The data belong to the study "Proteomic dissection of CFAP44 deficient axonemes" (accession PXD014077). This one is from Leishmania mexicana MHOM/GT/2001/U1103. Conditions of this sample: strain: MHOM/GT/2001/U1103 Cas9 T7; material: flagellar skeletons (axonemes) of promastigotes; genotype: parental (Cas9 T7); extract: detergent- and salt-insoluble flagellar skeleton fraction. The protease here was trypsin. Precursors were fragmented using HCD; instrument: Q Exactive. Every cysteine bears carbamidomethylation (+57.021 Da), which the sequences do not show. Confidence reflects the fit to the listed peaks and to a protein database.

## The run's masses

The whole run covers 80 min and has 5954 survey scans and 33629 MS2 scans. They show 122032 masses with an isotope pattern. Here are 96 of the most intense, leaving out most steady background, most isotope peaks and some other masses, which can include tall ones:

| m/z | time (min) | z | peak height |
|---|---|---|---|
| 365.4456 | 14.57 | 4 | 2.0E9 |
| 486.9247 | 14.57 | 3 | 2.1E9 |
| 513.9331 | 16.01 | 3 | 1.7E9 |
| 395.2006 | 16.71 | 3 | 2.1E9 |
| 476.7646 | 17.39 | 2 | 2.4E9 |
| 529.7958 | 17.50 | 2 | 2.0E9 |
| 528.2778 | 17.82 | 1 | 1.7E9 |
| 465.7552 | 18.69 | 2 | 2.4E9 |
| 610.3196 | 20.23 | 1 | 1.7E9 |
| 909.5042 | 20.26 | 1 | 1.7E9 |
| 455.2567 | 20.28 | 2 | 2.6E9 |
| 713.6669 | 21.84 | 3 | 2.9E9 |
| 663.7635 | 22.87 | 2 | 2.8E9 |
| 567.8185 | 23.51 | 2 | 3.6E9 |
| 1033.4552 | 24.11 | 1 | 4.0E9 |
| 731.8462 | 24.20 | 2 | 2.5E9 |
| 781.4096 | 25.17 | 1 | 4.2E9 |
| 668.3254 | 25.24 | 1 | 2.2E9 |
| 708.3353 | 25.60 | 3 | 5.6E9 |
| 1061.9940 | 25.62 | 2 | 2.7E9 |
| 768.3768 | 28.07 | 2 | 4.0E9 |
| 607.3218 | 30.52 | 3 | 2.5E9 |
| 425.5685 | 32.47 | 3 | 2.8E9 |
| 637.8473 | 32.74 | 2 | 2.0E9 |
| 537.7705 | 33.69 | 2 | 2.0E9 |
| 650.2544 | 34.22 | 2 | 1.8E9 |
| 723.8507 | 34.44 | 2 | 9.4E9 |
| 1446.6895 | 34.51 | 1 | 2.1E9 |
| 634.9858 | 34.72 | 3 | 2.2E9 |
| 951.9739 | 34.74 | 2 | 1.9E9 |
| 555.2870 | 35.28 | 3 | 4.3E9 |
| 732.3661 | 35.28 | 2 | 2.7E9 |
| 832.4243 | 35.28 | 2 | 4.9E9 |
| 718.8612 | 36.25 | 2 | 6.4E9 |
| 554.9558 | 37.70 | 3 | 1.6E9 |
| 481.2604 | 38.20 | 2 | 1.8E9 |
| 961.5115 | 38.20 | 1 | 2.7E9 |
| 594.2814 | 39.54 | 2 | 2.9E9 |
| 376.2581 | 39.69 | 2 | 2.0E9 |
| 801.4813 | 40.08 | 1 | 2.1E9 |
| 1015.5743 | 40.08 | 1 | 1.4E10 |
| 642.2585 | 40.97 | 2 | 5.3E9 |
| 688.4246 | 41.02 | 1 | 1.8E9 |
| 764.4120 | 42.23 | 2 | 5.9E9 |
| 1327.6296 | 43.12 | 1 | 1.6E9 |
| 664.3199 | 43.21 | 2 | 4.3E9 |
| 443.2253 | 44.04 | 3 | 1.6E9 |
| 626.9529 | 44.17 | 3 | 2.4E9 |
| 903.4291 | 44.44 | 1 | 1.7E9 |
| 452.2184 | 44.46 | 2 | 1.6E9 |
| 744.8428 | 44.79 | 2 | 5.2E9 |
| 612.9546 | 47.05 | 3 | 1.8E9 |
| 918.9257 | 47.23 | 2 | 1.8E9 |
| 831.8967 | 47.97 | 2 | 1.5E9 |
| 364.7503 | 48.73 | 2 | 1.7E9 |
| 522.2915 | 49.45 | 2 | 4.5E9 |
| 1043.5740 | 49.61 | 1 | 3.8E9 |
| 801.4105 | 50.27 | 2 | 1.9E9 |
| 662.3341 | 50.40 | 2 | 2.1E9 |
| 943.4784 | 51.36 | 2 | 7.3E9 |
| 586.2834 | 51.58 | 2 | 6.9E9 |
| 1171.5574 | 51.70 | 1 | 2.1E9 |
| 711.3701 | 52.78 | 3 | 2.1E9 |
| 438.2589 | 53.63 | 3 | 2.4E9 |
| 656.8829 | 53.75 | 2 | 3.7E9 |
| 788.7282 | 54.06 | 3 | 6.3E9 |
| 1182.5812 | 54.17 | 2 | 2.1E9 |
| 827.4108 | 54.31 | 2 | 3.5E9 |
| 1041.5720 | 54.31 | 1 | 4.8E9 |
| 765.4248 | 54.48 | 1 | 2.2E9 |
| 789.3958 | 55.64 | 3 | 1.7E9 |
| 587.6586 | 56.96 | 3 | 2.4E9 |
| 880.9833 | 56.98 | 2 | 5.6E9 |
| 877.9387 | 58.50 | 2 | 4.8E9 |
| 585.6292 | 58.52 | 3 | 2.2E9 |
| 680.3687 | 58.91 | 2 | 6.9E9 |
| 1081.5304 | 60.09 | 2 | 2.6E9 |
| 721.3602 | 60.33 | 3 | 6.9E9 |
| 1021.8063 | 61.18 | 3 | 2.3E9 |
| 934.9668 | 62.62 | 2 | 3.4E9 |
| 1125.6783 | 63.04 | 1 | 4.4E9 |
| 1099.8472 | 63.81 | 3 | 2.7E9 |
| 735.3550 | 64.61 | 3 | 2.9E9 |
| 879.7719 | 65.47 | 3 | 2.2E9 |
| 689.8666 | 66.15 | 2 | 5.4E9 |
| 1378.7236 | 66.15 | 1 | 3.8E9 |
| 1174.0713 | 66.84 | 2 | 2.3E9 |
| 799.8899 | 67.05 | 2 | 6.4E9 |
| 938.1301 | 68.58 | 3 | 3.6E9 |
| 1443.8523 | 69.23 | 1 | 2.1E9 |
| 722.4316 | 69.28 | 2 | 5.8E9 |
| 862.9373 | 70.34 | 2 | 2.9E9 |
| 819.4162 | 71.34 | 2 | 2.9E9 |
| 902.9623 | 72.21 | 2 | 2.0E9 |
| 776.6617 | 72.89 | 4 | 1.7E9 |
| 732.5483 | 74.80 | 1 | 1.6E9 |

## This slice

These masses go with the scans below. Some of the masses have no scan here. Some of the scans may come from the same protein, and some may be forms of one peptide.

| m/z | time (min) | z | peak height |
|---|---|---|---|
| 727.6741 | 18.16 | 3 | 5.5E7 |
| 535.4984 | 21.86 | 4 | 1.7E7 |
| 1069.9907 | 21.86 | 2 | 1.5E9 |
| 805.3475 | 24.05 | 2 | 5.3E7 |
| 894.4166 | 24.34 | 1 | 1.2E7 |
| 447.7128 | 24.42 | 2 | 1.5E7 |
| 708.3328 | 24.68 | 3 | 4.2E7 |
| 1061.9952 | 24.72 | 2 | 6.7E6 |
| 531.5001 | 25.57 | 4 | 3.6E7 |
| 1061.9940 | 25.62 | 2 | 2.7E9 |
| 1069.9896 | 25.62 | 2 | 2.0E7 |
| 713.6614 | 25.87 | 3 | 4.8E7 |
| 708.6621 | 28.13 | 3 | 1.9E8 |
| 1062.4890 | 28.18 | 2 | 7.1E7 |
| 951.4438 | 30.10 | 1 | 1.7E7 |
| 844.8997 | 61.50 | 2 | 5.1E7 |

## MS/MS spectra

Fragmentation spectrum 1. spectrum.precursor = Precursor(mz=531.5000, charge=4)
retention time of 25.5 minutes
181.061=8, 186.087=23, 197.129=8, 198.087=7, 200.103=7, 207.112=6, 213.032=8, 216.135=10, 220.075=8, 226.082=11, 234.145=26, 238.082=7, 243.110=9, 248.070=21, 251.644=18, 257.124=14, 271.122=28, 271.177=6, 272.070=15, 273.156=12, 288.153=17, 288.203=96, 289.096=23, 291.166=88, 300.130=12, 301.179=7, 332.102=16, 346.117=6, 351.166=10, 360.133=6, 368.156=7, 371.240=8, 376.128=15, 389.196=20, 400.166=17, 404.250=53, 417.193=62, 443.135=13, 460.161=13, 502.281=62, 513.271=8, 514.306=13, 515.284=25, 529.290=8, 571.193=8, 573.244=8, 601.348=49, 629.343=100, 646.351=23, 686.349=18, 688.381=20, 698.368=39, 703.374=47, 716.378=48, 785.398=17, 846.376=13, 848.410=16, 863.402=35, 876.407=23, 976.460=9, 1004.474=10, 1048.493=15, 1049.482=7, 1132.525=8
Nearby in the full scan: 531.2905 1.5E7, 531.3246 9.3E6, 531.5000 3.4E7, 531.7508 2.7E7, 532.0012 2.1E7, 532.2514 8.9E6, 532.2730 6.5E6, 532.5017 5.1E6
Ions assigned:
| m/z | ion |
|---|---|
| 234.15 | y2 |
| 291.17 | y3 |
| 404.25 | y4 |
| 646.35 | y6 |
| 703.37 | y7 |
| 863.40 | y8 |
| 1048.49 | y10 |
| 288.15 | b2 |
| 417.19 | b3 |
| 629.34 | b5 |
| 716.38 | b6 |
| 876.41 | b7 |
| 1004.47 | b8 |
| 1132.53 | b10 |
| 216.14 | y2-H2O |
| 273.16 | y3-H2O |
| 515.28 | y5-NH3 |
| 686.35 | y7-NH3 |
| 846.38 | y8-NH3 |
| 271.12 | b2-NH3 |
| 400.17 | b3-NH3 |
| 698.37 | b6-H2O |
| 389.20 | a3 |
| 601.35 | a5 |
| 688.38 | a6 |
| 848.41 | a7 |
| 186.09 | int. GQ |
| 200.10 | int. QA |
| 220.08 | int. SC-CO |
| 243.11 | int. NQ |
| 248.07 | int. SC |
| 257.12 | int. QAG |
| 289.10 | int. CQ |
| 300.13 | int. GNQ |
| 332.10 | int. CGN |
| 346.12 | int. GQC |
| 360.13 | int. CQA |
| 376.13 | int. SCQ |
| 460.16 | int. QCGN |
Putative peptide: MREIVSCQAGQCGNQIGSK - high
Source protein: Tubulin beta chain (LMXM_32_0794, E9B3R4)

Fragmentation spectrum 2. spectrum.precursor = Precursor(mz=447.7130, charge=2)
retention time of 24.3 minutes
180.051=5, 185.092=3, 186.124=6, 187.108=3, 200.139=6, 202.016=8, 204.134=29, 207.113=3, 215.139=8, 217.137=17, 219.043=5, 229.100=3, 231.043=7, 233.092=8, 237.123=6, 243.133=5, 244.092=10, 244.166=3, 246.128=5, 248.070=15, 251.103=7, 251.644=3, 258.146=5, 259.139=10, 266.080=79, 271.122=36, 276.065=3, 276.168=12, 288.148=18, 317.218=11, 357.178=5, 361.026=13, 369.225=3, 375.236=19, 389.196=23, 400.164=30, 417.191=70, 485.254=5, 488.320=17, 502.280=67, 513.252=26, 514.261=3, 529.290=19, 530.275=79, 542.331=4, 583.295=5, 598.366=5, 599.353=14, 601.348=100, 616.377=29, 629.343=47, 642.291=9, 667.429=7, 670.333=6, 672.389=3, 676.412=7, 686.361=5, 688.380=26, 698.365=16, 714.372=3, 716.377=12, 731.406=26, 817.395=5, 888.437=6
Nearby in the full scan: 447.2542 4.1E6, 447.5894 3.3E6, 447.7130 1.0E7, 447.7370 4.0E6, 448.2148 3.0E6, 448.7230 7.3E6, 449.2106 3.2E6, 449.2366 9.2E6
Against scan 1, the neutral mass is about 1228.56 Da lighter. Recurring here: scan 1's b2, b3, b5 and b6.
Ions assigned:
| m/z | ion |
|---|---|
| 266.08 | y2 |
| 288.15 | b2 |
| 417.19 | b3 |
| 530.28 | b4 |
| 629.34 | b5 |
| 716.38 | b6 |
| 248.07 | y2-H2O |
| 271.12 | b2-NH3 |
| 400.16 | b3-NH3 |
| 513.25 | b4-NH3 |
| 698.37 | b6-H2O |
| 389.20 | a3 |
| 502.28 | a4 |
| 601.35 | a5 |
| 688.38 | a6 |
| 187.11 | int. VS |
| 215.14 | int. EI-CO |
| 243.13 | int. EI |
Putative peptide: MREIVSC - fairly high
Source protein: Tubulin beta chain (LMXM_32_0794, E9B3R4)

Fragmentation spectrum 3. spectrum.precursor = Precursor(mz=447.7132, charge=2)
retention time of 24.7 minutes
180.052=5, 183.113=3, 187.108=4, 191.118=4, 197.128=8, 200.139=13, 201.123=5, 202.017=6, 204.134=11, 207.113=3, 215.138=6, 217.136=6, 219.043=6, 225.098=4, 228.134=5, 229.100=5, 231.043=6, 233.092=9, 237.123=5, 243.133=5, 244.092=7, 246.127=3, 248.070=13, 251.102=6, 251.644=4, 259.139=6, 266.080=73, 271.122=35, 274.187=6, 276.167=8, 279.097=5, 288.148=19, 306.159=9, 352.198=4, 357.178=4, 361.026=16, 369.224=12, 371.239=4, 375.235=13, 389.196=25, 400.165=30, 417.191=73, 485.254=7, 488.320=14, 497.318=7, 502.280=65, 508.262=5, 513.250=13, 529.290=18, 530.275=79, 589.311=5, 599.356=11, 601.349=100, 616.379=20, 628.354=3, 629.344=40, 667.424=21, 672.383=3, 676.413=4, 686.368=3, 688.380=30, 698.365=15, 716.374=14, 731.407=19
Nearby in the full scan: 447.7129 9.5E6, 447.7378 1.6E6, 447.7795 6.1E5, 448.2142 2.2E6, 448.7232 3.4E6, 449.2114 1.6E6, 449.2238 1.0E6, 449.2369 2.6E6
The same precursor as scan 2 and at about the same time. The peaks in common include scan 2's b2, b3, b4, b5, b6 and y2.
Ions assigned:
| m/z | ion |
|---|---|
| 266.08 | y2 |
| 288.15 | b2 |
| 417.19 | b3 |
| 530.28 | b4 |
| 629.34 | b5 |
| 716.37 | b6 |
| 248.07 | y2-H2O |
| 271.12 | b2-NH3 |
| 400.17 | b3-NH3 |
| 513.25 | b4-NH3 |
| 698.37 | b6-H2O |
| 389.20 | a3 |
| 502.28 | a4 |
| 601.35 | a5 |
| 688.38 | a6 |
| 187.11 | int. VS |
| 215.14 | int. EI-CO |
| 243.13 | int. EI |
Putative peptide: MREIVSC - fairly high
Source protein: Tubulin beta chain (LMXM_32_0794, E9B3R4)

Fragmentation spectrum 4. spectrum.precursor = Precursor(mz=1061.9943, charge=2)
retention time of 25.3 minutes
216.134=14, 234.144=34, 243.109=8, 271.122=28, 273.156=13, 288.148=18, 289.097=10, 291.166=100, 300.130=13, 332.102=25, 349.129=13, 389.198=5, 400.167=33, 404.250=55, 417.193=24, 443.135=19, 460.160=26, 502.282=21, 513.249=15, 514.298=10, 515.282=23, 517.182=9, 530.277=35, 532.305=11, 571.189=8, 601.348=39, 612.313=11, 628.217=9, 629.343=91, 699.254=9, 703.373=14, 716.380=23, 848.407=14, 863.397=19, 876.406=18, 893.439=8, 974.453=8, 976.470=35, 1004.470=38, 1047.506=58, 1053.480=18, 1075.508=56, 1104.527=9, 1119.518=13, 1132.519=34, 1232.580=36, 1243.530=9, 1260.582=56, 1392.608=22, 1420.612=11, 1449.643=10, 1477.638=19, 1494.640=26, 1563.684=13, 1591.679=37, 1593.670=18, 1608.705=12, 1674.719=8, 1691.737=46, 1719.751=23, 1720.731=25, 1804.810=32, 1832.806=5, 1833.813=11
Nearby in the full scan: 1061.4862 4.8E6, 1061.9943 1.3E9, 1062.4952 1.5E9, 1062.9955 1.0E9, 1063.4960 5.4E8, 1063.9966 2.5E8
Same neutral mass as scan 1, in a different charge state and at about the same time. Recurring here: scan 1's b7, b8, b10, y2, y3, y4, y7 and y8.
Ions assigned:
| m/z | ion |
|---|---|
| 234.14 | y2 |
| 291.17 | y3 |
| 404.25 | y4 |
| 532.31 | y5 |
| 703.37 | y7 |
| 863.40 | y8 |
| 1119.52 | y11 |
| 1494.64 | y14 |
| 288.15 | b2 |
| 417.19 | b3 |
| 530.28 | b4 |
| 629.34 | b5 |
| 716.38 | b6 |
| 876.41 | b7 |
| 1004.47 | b8 |
| 1075.51 | b9 |
| 1132.52 | b10 |
| 1260.58 | b11 |
| 1420.61 | b12 |
| 1477.64 | b13 |
| 1591.68 | b14 |
| 1719.75 | b15 |
| 1832.81 | b16 |
| 216.13 | y2-H2O |
| 273.16 | y3-H2O |
| 514.30 | y5-H2O |
| 515.28 | y5-NH3 |
| 271.12 | b2-NH3 |
| 400.17 | b3-NH3 |
| 513.25 | b4-NH3 |
| 612.31 | b5-NH3 |
| 389.20 | a3 |
| 502.28 | a4 |
| 601.35 | a5 |
| 848.41 | a7 |
| 976.47 | a8 |
| 1047.51 | a9 |
| 1104.53 | a10 |
| 1232.58 | a11 |
| 1392.61 | a12 |
| 1449.64 | a13 |
| 1563.68 | a14 |
| 1691.74 | a15 |
| 1053.48 | precursor-NH3^2 |
| 243.11 | int. NQ |
| 289.10 | int. CQ |
| 300.13 | int. GNQ |
| 332.10 | int. CGN |
| 460.16 | int. QCGN |
Putative peptide: MREIVSCQAGQCGNQIGSK - high
Source protein: Tubulin beta chain (LMXM_32_0794, E9B3R4)

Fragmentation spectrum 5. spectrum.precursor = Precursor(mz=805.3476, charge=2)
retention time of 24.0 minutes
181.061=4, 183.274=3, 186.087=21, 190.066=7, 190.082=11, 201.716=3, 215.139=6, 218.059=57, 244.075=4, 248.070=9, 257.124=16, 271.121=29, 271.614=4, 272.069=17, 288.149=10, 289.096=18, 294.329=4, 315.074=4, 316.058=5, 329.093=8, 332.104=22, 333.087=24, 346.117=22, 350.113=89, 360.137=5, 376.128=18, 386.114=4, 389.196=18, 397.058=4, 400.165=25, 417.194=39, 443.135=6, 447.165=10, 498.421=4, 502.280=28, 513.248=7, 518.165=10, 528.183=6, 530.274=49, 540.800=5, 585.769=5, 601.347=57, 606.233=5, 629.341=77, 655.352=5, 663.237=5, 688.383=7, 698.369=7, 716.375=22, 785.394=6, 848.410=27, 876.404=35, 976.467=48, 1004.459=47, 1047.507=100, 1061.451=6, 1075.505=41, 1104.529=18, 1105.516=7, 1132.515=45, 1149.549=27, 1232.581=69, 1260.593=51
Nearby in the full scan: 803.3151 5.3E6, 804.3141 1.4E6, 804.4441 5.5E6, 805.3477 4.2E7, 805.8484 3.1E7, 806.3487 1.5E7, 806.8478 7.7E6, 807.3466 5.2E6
Relative to scan 1, the neutral mass is about 513.29 Da lighter. The peaks in common include that scan's b2, b3, b5, b6, b7, b8 and b10. Shifted by that mass: that scan's y7 to 190.08 (y2 here), y8 to 350.11 (y3 here).
Ions assigned:
| m/z | ion |
|---|---|
| 190.08 | y2 |
| 350.11 | y3 |
| 606.23 | y6 |
| 288.15 | b2 |
| 417.19 | b3 |
| 530.27 | b4 |
| 629.34 | b5 |
| 716.38 | b6 |
| 876.40 | b7 |
| 1004.46 | b8 |
| 1075.51 | b9 |
| 1132.52 | b10 |
| 1260.59 | b11 |
| 332.10 | y3-H2O |
| 333.09 | y3-NH3 |
| 518.17 | y5-NH3 |
| 271.12 | b2-NH3 |
| 400.17 | b3-NH3 |
| 513.25 | b4-NH3 |
| 698.37 | b6-H2O |
| 389.20 | a3 |
| 502.28 | a4 |
| 601.35 | a5 |
| 688.38 | a6 |
| 848.41 | a7 |
| 976.47 | a8 |
| 1047.51 | a9 |
| 1104.53 | a10 |
| 1232.58 | a11 |
| 186.09 | int. GQ |
| 190.07 | int. CG-CO |
| 218.06 | int. CG |
| 248.07 | int. SC |
| 257.12 | int. QAG |
| 289.10 | int. CQ |
| 346.12 | int. GQC |
| 376.13 | int. SCQ |
| 447.17 | int. SCQA |
Putative peptide: MREIVSCQAGQCGN - high
Source protein: Tubulin beta chain (LMXM_32_0794, E9B3R4)

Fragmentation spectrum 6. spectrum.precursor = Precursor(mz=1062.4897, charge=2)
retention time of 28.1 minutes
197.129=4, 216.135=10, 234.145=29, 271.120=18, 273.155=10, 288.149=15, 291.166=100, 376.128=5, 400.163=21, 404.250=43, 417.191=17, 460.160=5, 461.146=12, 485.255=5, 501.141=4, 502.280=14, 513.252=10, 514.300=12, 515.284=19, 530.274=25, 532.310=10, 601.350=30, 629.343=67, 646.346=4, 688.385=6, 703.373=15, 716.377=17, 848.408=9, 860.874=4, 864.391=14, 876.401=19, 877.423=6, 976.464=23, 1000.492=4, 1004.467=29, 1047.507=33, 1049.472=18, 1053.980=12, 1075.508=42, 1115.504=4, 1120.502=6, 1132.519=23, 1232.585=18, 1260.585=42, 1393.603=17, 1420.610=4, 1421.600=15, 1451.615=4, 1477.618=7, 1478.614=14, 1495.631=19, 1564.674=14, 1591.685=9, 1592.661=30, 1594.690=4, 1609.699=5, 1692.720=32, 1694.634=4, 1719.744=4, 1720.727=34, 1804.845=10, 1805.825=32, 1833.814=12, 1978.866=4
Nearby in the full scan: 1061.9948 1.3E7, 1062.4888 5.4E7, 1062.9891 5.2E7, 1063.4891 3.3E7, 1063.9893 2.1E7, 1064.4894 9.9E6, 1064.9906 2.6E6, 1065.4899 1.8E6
Relative to scan 4, the neutral mass is about 0.99 Da heavier. Recurring here: that scan's b10, b11, b12, b13, y2, y3, y4 and y5. Moved by the same mass: scan 4's b14 to 1592.66, b15 to 1720.73, b16 to 1833.81, y8 to 864.39, y11 to 1120.50.
Ions assigned:
| m/z | ion |
|---|---|
| 234.15 | y2 |
| 291.17 | y3 |
| 404.25 | y4 |
| 532.31 | y5 |
| 864.39 | y8 |
| 1049.47 | y10 |
| 1120.50 | y11 |
| 1495.63 | y14 |
| 1594.69 | y15 |
| 288.15 | b2 |
| 417.19 | b3 |
| 530.27 | b4 |
| 629.34 | b5 |
| 716.38 | b6 |
| 876.40 | b7 |
| 1004.47 | b8 |
| 1075.51 | b9 |
| 1132.52 | b10 |
| 1260.59 | b11 |
| 1420.61 | b12 |
| 1477.62 | b13 |
| 1592.66 | b14 |
| 1720.73 | b15 |
| 860.87 | b15^2 |
| 1833.81 | b16 |
| 216.14 | y2-H2O |
| 273.16 | y3-H2O |
| 514.30 | y5-H2O |
| 515.28 | y5-NH3 |
| 1478.61 | y14-NH3 |
| 271.12 | b2-NH3 |
| 400.16 | b3-NH3 |
| 513.25 | b4-NH3 |
| 1115.50 | b10-NH3 |
| 502.28 | a4 |
| 601.35 | a5 |
| 688.39 | a6 |
| 848.41 | a7 |
| 976.46 | a8 |
| 1047.51 | a9 |
| 1232.59 | a11 |
| 1564.67 | a14 |
| 1692.72 | a15 |
| 1053.98 | precursor-NH3^2 |
| 376.13 | int. SCQ |
| 461.15 | int. QCGN[+0.9840] |
Putative peptide: MREIVSCQAGQCGN[+0.9840]QIGSK - fairly high
Source protein: Tubulin beta chain (LMXM_32_0794, E9B3R4)

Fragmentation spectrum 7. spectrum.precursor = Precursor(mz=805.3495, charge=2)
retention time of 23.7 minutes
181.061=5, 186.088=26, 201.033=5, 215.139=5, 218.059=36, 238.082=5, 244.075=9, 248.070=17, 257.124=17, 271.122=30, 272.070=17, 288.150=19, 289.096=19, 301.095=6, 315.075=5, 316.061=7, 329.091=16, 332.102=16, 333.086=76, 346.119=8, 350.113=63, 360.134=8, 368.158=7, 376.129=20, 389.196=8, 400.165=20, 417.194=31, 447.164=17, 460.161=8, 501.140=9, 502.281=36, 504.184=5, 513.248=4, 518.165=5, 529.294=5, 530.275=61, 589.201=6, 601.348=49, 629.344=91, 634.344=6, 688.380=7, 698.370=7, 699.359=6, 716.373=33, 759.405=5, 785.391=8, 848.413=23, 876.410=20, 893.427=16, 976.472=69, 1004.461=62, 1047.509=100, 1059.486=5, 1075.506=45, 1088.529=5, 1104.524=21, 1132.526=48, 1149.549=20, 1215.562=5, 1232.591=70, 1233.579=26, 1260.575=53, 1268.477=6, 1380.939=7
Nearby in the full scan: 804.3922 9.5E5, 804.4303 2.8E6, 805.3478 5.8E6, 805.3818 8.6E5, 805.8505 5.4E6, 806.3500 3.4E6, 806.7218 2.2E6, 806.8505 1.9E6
Same precursor as scan 5 and at about the same time. Shared peaks include scan 5's b5, b6, b7, b8, b9, b10, b11 and y3.
Ions assigned:
| m/z | ion |
|---|---|
| 350.11 | y3 |
| 288.15 | b2 |
| 417.19 | b3 |
| 530.28 | b4 |
| 629.34 | b5 |
| 716.37 | b6 |
| 876.41 | b7 |
| 1004.46 | b8 |
| 1075.51 | b9 |
| 1132.53 | b10 |
| 1260.58 | b11 |
| 332.10 | y3-H2O |
| 333.09 | y3-NH3 |
| 460.16 | y4-H2O |
| 518.17 | y5-NH3 |
| 589.20 | y6-NH3 |
| 271.12 | b2-NH3 |
| 400.17 | b3-NH3 |
| 513.25 | b4-NH3 |
| 698.37 | b6-H2O |
| 699.36 | b6-NH3 |
| 389.20 | a3 |
| 502.28 | a4 |
| 601.35 | a5 |
| 688.38 | a6 |
| 848.41 | a7 |
| 976.47 | a8 |
| 1047.51 | a9 |
| 1104.52 | a10 |
| 1232.59 | a11 |
| 186.09 | int. GQ |
| 218.06 | int. CG |
| 248.07 | int. SC |
| 257.12 | int. QAG |
| 289.10 | int. CQ |
| 346.12 | int. GQC |
| 360.13 | int. CQA |
| 376.13 | int. SCQ |
| 447.16 | int. SCQA |
Putative peptide: MREIVSCQAGQCGN - high
Source protein: Tubulin beta chain (LMXM_32_0794, E9B3R4)

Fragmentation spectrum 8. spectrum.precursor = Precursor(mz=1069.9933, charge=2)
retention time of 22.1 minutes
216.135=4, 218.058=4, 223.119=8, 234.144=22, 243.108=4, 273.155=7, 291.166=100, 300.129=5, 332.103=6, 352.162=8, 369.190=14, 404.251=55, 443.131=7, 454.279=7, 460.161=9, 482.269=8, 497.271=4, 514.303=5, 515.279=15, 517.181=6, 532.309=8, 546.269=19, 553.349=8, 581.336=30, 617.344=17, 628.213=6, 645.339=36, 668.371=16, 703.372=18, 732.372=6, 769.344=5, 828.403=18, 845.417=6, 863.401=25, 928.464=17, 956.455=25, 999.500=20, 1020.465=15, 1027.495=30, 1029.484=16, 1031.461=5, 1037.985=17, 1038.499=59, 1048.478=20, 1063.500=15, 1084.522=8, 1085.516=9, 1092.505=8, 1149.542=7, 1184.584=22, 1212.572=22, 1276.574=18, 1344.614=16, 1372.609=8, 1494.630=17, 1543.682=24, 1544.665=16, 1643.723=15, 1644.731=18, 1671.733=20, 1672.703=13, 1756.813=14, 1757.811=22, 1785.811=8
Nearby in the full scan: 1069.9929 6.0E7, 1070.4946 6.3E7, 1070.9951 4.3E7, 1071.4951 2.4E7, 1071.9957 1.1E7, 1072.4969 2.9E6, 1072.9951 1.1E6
Compared with scan 4, this peptide measures about 16.00 Da heavier. Recurring here: that scan's y2, y3, y4, y5, y7, y8 and y14. Shifted by that mass: scan 4's b4 to 546.27, b5 to 645.34, b6 to 732.37, b8 to 1020.47, b11 to 1276.57.
Ions assigned:
| m/z | ion |
|---|---|
| 234.14 | y2 |
| 291.17 | y3 |
| 404.25 | y4 |
| 532.31 | y5 |
| 703.37 | y7 |
| 863.40 | y8 |
| 1048.48 | y10 |
| 1494.63 | y14 |
| 546.27 | b4 |
| 645.34 | b5 |
| 732.37 | b6 |
| 1020.47 | b8 |
| 1276.57 | b11 |
| 216.14 | y2-H2O |
| 273.16 | y3-H2O |
| 515.28 | y5-NH3 |
| 1031.46 | y10-NH3 |
| 369.19 | b3-CH4SO |
| 482.27 | b4-CH4SO |
| 581.34 | b5-CH4SO |
| 668.37 | b6-CH4SO |
| 828.40 | b7-CH4SO |
| 956.46 | b8-CH4SO |
| 1027.50 | b9-CH4SO |
| 1084.52 | b10-CH4SO |
| 1212.57 | b11-CH4SO |
| 1372.61 | b12-CH4SO |
| 1671.73 | b15-CH4SO |
| 617.34 | a5 |
| 1037.99 | precursor-CH4SO^2 |
| 300.13 | int. GNQ |
| 332.10 | int. CGN |
| 460.16 | int. QCGN |
| 1085.52 | b10-CH4SO 13C |
Putative peptide: M[+15.9949]REIVSCQAGQCGNQIGSK - high
Source protein: Tubulin beta chain (LMXM_32_0794, E9B3R4)

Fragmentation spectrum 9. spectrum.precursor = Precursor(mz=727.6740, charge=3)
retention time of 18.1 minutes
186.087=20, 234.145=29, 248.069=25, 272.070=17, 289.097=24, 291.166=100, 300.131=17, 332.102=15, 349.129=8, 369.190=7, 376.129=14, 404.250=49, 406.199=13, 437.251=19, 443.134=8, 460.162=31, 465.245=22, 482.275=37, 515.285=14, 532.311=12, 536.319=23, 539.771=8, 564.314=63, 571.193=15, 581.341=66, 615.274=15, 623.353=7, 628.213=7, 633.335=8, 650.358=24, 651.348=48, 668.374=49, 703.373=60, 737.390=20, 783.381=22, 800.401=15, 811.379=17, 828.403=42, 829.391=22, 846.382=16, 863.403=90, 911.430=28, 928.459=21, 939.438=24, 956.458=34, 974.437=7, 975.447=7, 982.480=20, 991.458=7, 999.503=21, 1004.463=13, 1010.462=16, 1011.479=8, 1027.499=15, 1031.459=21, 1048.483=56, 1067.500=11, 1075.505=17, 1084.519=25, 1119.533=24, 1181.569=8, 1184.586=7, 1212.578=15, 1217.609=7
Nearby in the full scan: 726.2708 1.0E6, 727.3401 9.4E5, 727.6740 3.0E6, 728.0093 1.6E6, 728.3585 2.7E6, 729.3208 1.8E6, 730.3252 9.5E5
Against scan 8, the neutral mass is about 42.03 Da heavier. The peaks in common include scan 8's y2, y3, y4, y5, y7, y8 and y10.
Ions assigned:
| m/z | ion |
|---|---|
| 234.15 | y2 |
| 291.17 | y3 |
| 404.25 | y4 |
| 532.31 | y5 |
| 703.37 | y7 |
| 863.40 | y8 |
| 991.46 | y9 |
| 1048.48 | y10 |
| 515.29 | y5-NH3 |
| 846.38 | y8-NH3 |
| 1031.46 | y10-NH3 |
| 623.35 | b5-CH4SO |
| 300.13 | int. GNQ |
| 332.10 | int. CGN |
| 376.13 | int. SCQ |
| 460.16 | int. QCGN |
Putative peptide: [+42.0106]-M[+15.9949]REIVSCQAGQCGNQIGSK - fairly high
Source protein: Tubulin beta chain (LMXM_32_0794, E9B3R4)

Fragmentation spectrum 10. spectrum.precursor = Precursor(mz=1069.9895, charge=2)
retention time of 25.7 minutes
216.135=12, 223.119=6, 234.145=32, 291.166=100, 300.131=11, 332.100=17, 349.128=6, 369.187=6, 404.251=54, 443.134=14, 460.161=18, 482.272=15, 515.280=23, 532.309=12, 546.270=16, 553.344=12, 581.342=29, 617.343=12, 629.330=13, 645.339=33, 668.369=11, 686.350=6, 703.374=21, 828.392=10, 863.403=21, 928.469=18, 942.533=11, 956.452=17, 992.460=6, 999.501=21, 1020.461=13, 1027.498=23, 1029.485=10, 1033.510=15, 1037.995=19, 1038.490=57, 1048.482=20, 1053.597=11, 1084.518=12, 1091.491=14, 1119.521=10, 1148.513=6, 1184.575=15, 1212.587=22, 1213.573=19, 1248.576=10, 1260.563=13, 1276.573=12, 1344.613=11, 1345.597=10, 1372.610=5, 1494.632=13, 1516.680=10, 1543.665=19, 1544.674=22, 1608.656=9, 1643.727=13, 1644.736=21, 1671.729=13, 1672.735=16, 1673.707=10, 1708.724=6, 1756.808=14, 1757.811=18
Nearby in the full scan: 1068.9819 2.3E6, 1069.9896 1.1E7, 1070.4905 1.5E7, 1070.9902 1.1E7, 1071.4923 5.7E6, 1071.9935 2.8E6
The same precursor as scan 8, but 4 min later. Shared peaks include scan 8's y2, y3, y4, y5, y7, y8, y10 and y14.
Ions assigned:
| m/z | ion |
|---|---|
| 234.15 | y2 |
| 291.17 | y3 |
| 404.25 | y4 |
| 532.31 | y5 |
| 703.37 | y7 |
| 863.40 | y8 |
| 1048.48 | y10 |
| 1119.52 | y11 |
| 1494.63 | y14 |
| 546.27 | b4 |
| 645.34 | b5 |
| 1020.46 | b8 |
| 1091.49 | b9 |
| 1148.51 | b10 |
| 1276.57 | b11 |
| 216.14 | y2-H2O |
| 515.28 | y5-NH3 |
| 629.33 | y6-NH3 |
| 686.35 | y7-NH3 |
| 369.19 | b3-CH4SO |
| 482.27 | b4-CH4SO |
| 581.34 | b5-CH4SO |
| 668.37 | b6-CH4SO |
| 1027.50 | b9-CH4SO |
| 1084.52 | b10-CH4SO |
| 1372.61 | b12-CH4SO |
| 1543.67 | b14-CH4SO |
| 1671.73 | b15-CH4SO |
| 617.34 | a5 |
| 992.46 | a8 |
| 1248.58 | a11 |
| 1038.00 | precursor-CH4SO^2 |
| 300.13 | int. GNQ |
| 332.10 | int. CGN |
| 460.16 | int. QCGN |
| 1544.67 | b14-CH4SO 13C |
| 1672.74 | b15-CH4SO 13C |
Putative peptide: M[+15.9949]REIVSCQAGQCGNQIGSK - high
Source protein: Tubulin beta chain (LMXM_32_0794, E9B3R4)

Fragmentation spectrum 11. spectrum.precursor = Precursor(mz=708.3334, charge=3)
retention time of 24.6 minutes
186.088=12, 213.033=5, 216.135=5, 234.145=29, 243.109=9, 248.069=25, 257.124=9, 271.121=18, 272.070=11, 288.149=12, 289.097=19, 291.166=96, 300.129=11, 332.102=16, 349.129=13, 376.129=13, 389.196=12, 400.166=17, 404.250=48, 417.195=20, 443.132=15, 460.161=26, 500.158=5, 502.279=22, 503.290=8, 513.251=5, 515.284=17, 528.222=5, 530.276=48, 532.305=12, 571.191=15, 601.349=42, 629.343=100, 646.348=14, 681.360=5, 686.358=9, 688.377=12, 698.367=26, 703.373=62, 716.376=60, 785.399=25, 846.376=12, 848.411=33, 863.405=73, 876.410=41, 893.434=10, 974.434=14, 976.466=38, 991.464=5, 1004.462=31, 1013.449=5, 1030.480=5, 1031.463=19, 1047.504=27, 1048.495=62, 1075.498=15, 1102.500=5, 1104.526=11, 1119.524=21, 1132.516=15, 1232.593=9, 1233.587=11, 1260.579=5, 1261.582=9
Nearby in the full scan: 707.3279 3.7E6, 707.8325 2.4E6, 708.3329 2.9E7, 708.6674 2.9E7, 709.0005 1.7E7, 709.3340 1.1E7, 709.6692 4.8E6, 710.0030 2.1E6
Same neutral mass as scan 4, in a different charge state. Recurring here: scan 4's b11, y2, y3, y4, y5, y7, y8 and y11.
Ions assigned:
| m/z | ion |
|---|---|
| 234.15 | y2 |
| 291.17 | y3 |
| 404.25 | y4 |
| 532.31 | y5 |
| 646.35 | y6 |
| 703.37 | y7 |
| 863.41 | y8 |
| 991.46 | y9 |
| 1048.50 | y10 |
| 1119.52 | y11 |
| 288.15 | b2 |
| 417.20 | b3 |
| 530.28 | b4 |
| 629.34 | b5 |
| 716.38 | b6 |
| 876.41 | b7 |
| 1004.46 | b8 |
| 1075.50 | b9 |
| 1132.52 | b10 |
| 1260.58 | b11 |
| 216.14 | y2-H2O |
| 515.28 | y5-NH3 |
| 846.38 | y8-NH3 |
| 974.43 | y9-NH3 |
| 1030.48 | y10-H2O |
| 1031.46 | y10-NH3 |
| 1102.50 | y11-NH3 |
| 271.12 | b2-NH3 |
| 400.17 | b3-NH3 |
| 513.25 | b4-NH3 |
| 257.12 | b4-NH3^2 |
| 698.37 | b6-H2O |
| 389.20 | a3 |
| 502.28 | a4 |
| 601.35 | a5 |
| 688.38 | a6 |
| 848.41 | a7 |
| 976.47 | a8 |
| 1047.50 | a9 |
| 1104.53 | a10 |
| 1232.59 | a11 |
| 186.09 | int. GQ |
| 243.11 | int. NQ |
| 248.07 | int. SC |
| 289.10 | int. CQ |
| 300.13 | int. GNQ |
| 332.10 | int. CGN |
| 376.13 | int. SCQ |
| 460.16 | int. QCGN |
| 1233.59 | a11 13C |
Putative peptide: MREIVSCQAGQCGNQIGSK - high
Source protein: Tubulin beta chain (LMXM_32_0794, E9B3R4)

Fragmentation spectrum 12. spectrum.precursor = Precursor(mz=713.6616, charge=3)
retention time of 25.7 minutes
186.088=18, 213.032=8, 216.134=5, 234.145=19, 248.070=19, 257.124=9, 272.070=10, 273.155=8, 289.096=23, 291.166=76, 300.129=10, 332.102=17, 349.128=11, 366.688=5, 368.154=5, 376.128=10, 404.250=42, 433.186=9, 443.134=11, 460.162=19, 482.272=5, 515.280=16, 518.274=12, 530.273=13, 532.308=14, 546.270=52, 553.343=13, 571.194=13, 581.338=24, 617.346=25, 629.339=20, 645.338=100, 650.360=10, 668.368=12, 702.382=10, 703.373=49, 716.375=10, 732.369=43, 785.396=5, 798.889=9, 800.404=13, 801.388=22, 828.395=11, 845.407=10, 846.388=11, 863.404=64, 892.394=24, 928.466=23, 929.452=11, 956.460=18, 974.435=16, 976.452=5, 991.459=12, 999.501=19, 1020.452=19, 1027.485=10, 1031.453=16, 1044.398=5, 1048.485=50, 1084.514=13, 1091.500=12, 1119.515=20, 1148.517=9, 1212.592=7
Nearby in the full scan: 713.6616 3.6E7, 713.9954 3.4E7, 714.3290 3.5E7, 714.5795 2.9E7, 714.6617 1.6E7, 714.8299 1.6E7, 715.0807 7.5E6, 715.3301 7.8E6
The same neutral mass as scan 10, in a different charge state and at about the same time. Shared peaks include that scan's y2, y3, y4, y5, y7, y8, y10 and y11.
Ions assigned:
| m/z | ion |
|---|---|
| 234.15 | y2 |
| 291.17 | y3 |
| 404.25 | y4 |
| 532.31 | y5 |
| 703.37 | y7 |
| 863.40 | y8 |
| 991.46 | y9 |
| 1048.49 | y10 |
| 1119.52 | y11 |
| 433.19 | b3 |
| 546.27 | b4 |
| 645.34 | b5 |
| 732.37 | b6 |
| 366.69 | b6^2 |
| 892.39 | b7 |
| 1020.45 | b8 |
| 1091.50 | b9 |
| 1148.52 | b10 |
| 216.13 | y2-H2O |
| 273.16 | y3-H2O |
| 515.28 | y5-NH3 |
| 974.44 | y9-NH3 |
| 1031.45 | y10-NH3 |
| 482.27 | b4-CH4SO |
| 581.34 | b5-CH4SO |
| 668.37 | b6-CH4SO |
| 956.46 | b8-CH4SO |
| 1084.51 | b10-CH4SO |
| 518.27 | a4 |
| 617.35 | a5 |
| 186.09 | int. GQ |
| 248.07 | int. SC |
| 257.12 | int. QAG |
| 289.10 | int. CQ |
| 300.13 | int. GNQ |
| 332.10 | int. CGN |
| 376.13 | int. SCQ |
| 460.16 | int. QCGN |
Putative peptide: M[+15.9949]REIVSCQAGQCGNQIGSK - high
Source protein: Tubulin beta chain (LMXM_32_0794, E9B3R4)

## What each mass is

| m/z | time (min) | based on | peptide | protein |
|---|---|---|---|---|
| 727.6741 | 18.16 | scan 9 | [+42.0106]-M[+15.9949]REIVSCQAGQCGNQIGSK | Tubulin beta chain (E9B3R4) |
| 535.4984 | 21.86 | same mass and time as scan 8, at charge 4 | M[+15.9949]REIVSCQAGQCGNQIGSK | Tubulin beta chain (E9B3R4) |
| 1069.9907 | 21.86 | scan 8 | M[+15.9949]REIVSCQAGQCGNQIGSK | Tubulin beta chain (E9B3R4) |
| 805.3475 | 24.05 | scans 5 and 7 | MREIVSCQAGQCGN | Tubulin beta chain (E9B3R4) |
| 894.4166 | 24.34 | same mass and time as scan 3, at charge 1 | MREIVSC | Tubulin beta chain (E9B3R4) |
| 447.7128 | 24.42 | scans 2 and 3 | MREIVSC | Tubulin beta chain (E9B3R4) |
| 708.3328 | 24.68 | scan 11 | MREIVSCQAGQCGNQIGSK | Tubulin beta chain (E9B3R4) |
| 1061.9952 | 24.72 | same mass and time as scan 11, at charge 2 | MREIVSCQAGQCGNQIGSK | Tubulin beta chain (E9B3R4) |
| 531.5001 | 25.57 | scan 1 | MREIVSCQAGQCGNQIGSK | Tubulin beta chain (E9B3R4) |
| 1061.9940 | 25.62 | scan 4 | MREIVSCQAGQCGNQIGSK | Tubulin beta chain (E9B3R4) |
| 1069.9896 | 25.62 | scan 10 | M[+15.9949]REIVSCQAGQCGNQIGSK | Tubulin beta chain (E9B3R4) |
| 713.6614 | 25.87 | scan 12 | M[+15.9949]REIVSCQAGQCGNQIGSK | Tubulin beta chain (E9B3R4) |
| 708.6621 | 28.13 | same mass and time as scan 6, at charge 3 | MREIVSCQAGQCGN[+0.9840]QIGSK | Tubulin beta chain (E9B3R4) |
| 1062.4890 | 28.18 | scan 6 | MREIVSCQAGQCGN[+0.9840]QIGSK | Tubulin beta chain (E9B3R4) |
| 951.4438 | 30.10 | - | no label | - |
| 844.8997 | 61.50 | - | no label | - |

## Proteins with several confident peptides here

- Scans 1, 2, 3, 4, 5, 6, 7, 8, 9, 10, 11 and 12: 3 peptides of Tubulin beta chain (LMXM_32_0794, E9B3R4). These scans cover residues 51-69 of its 493 residues.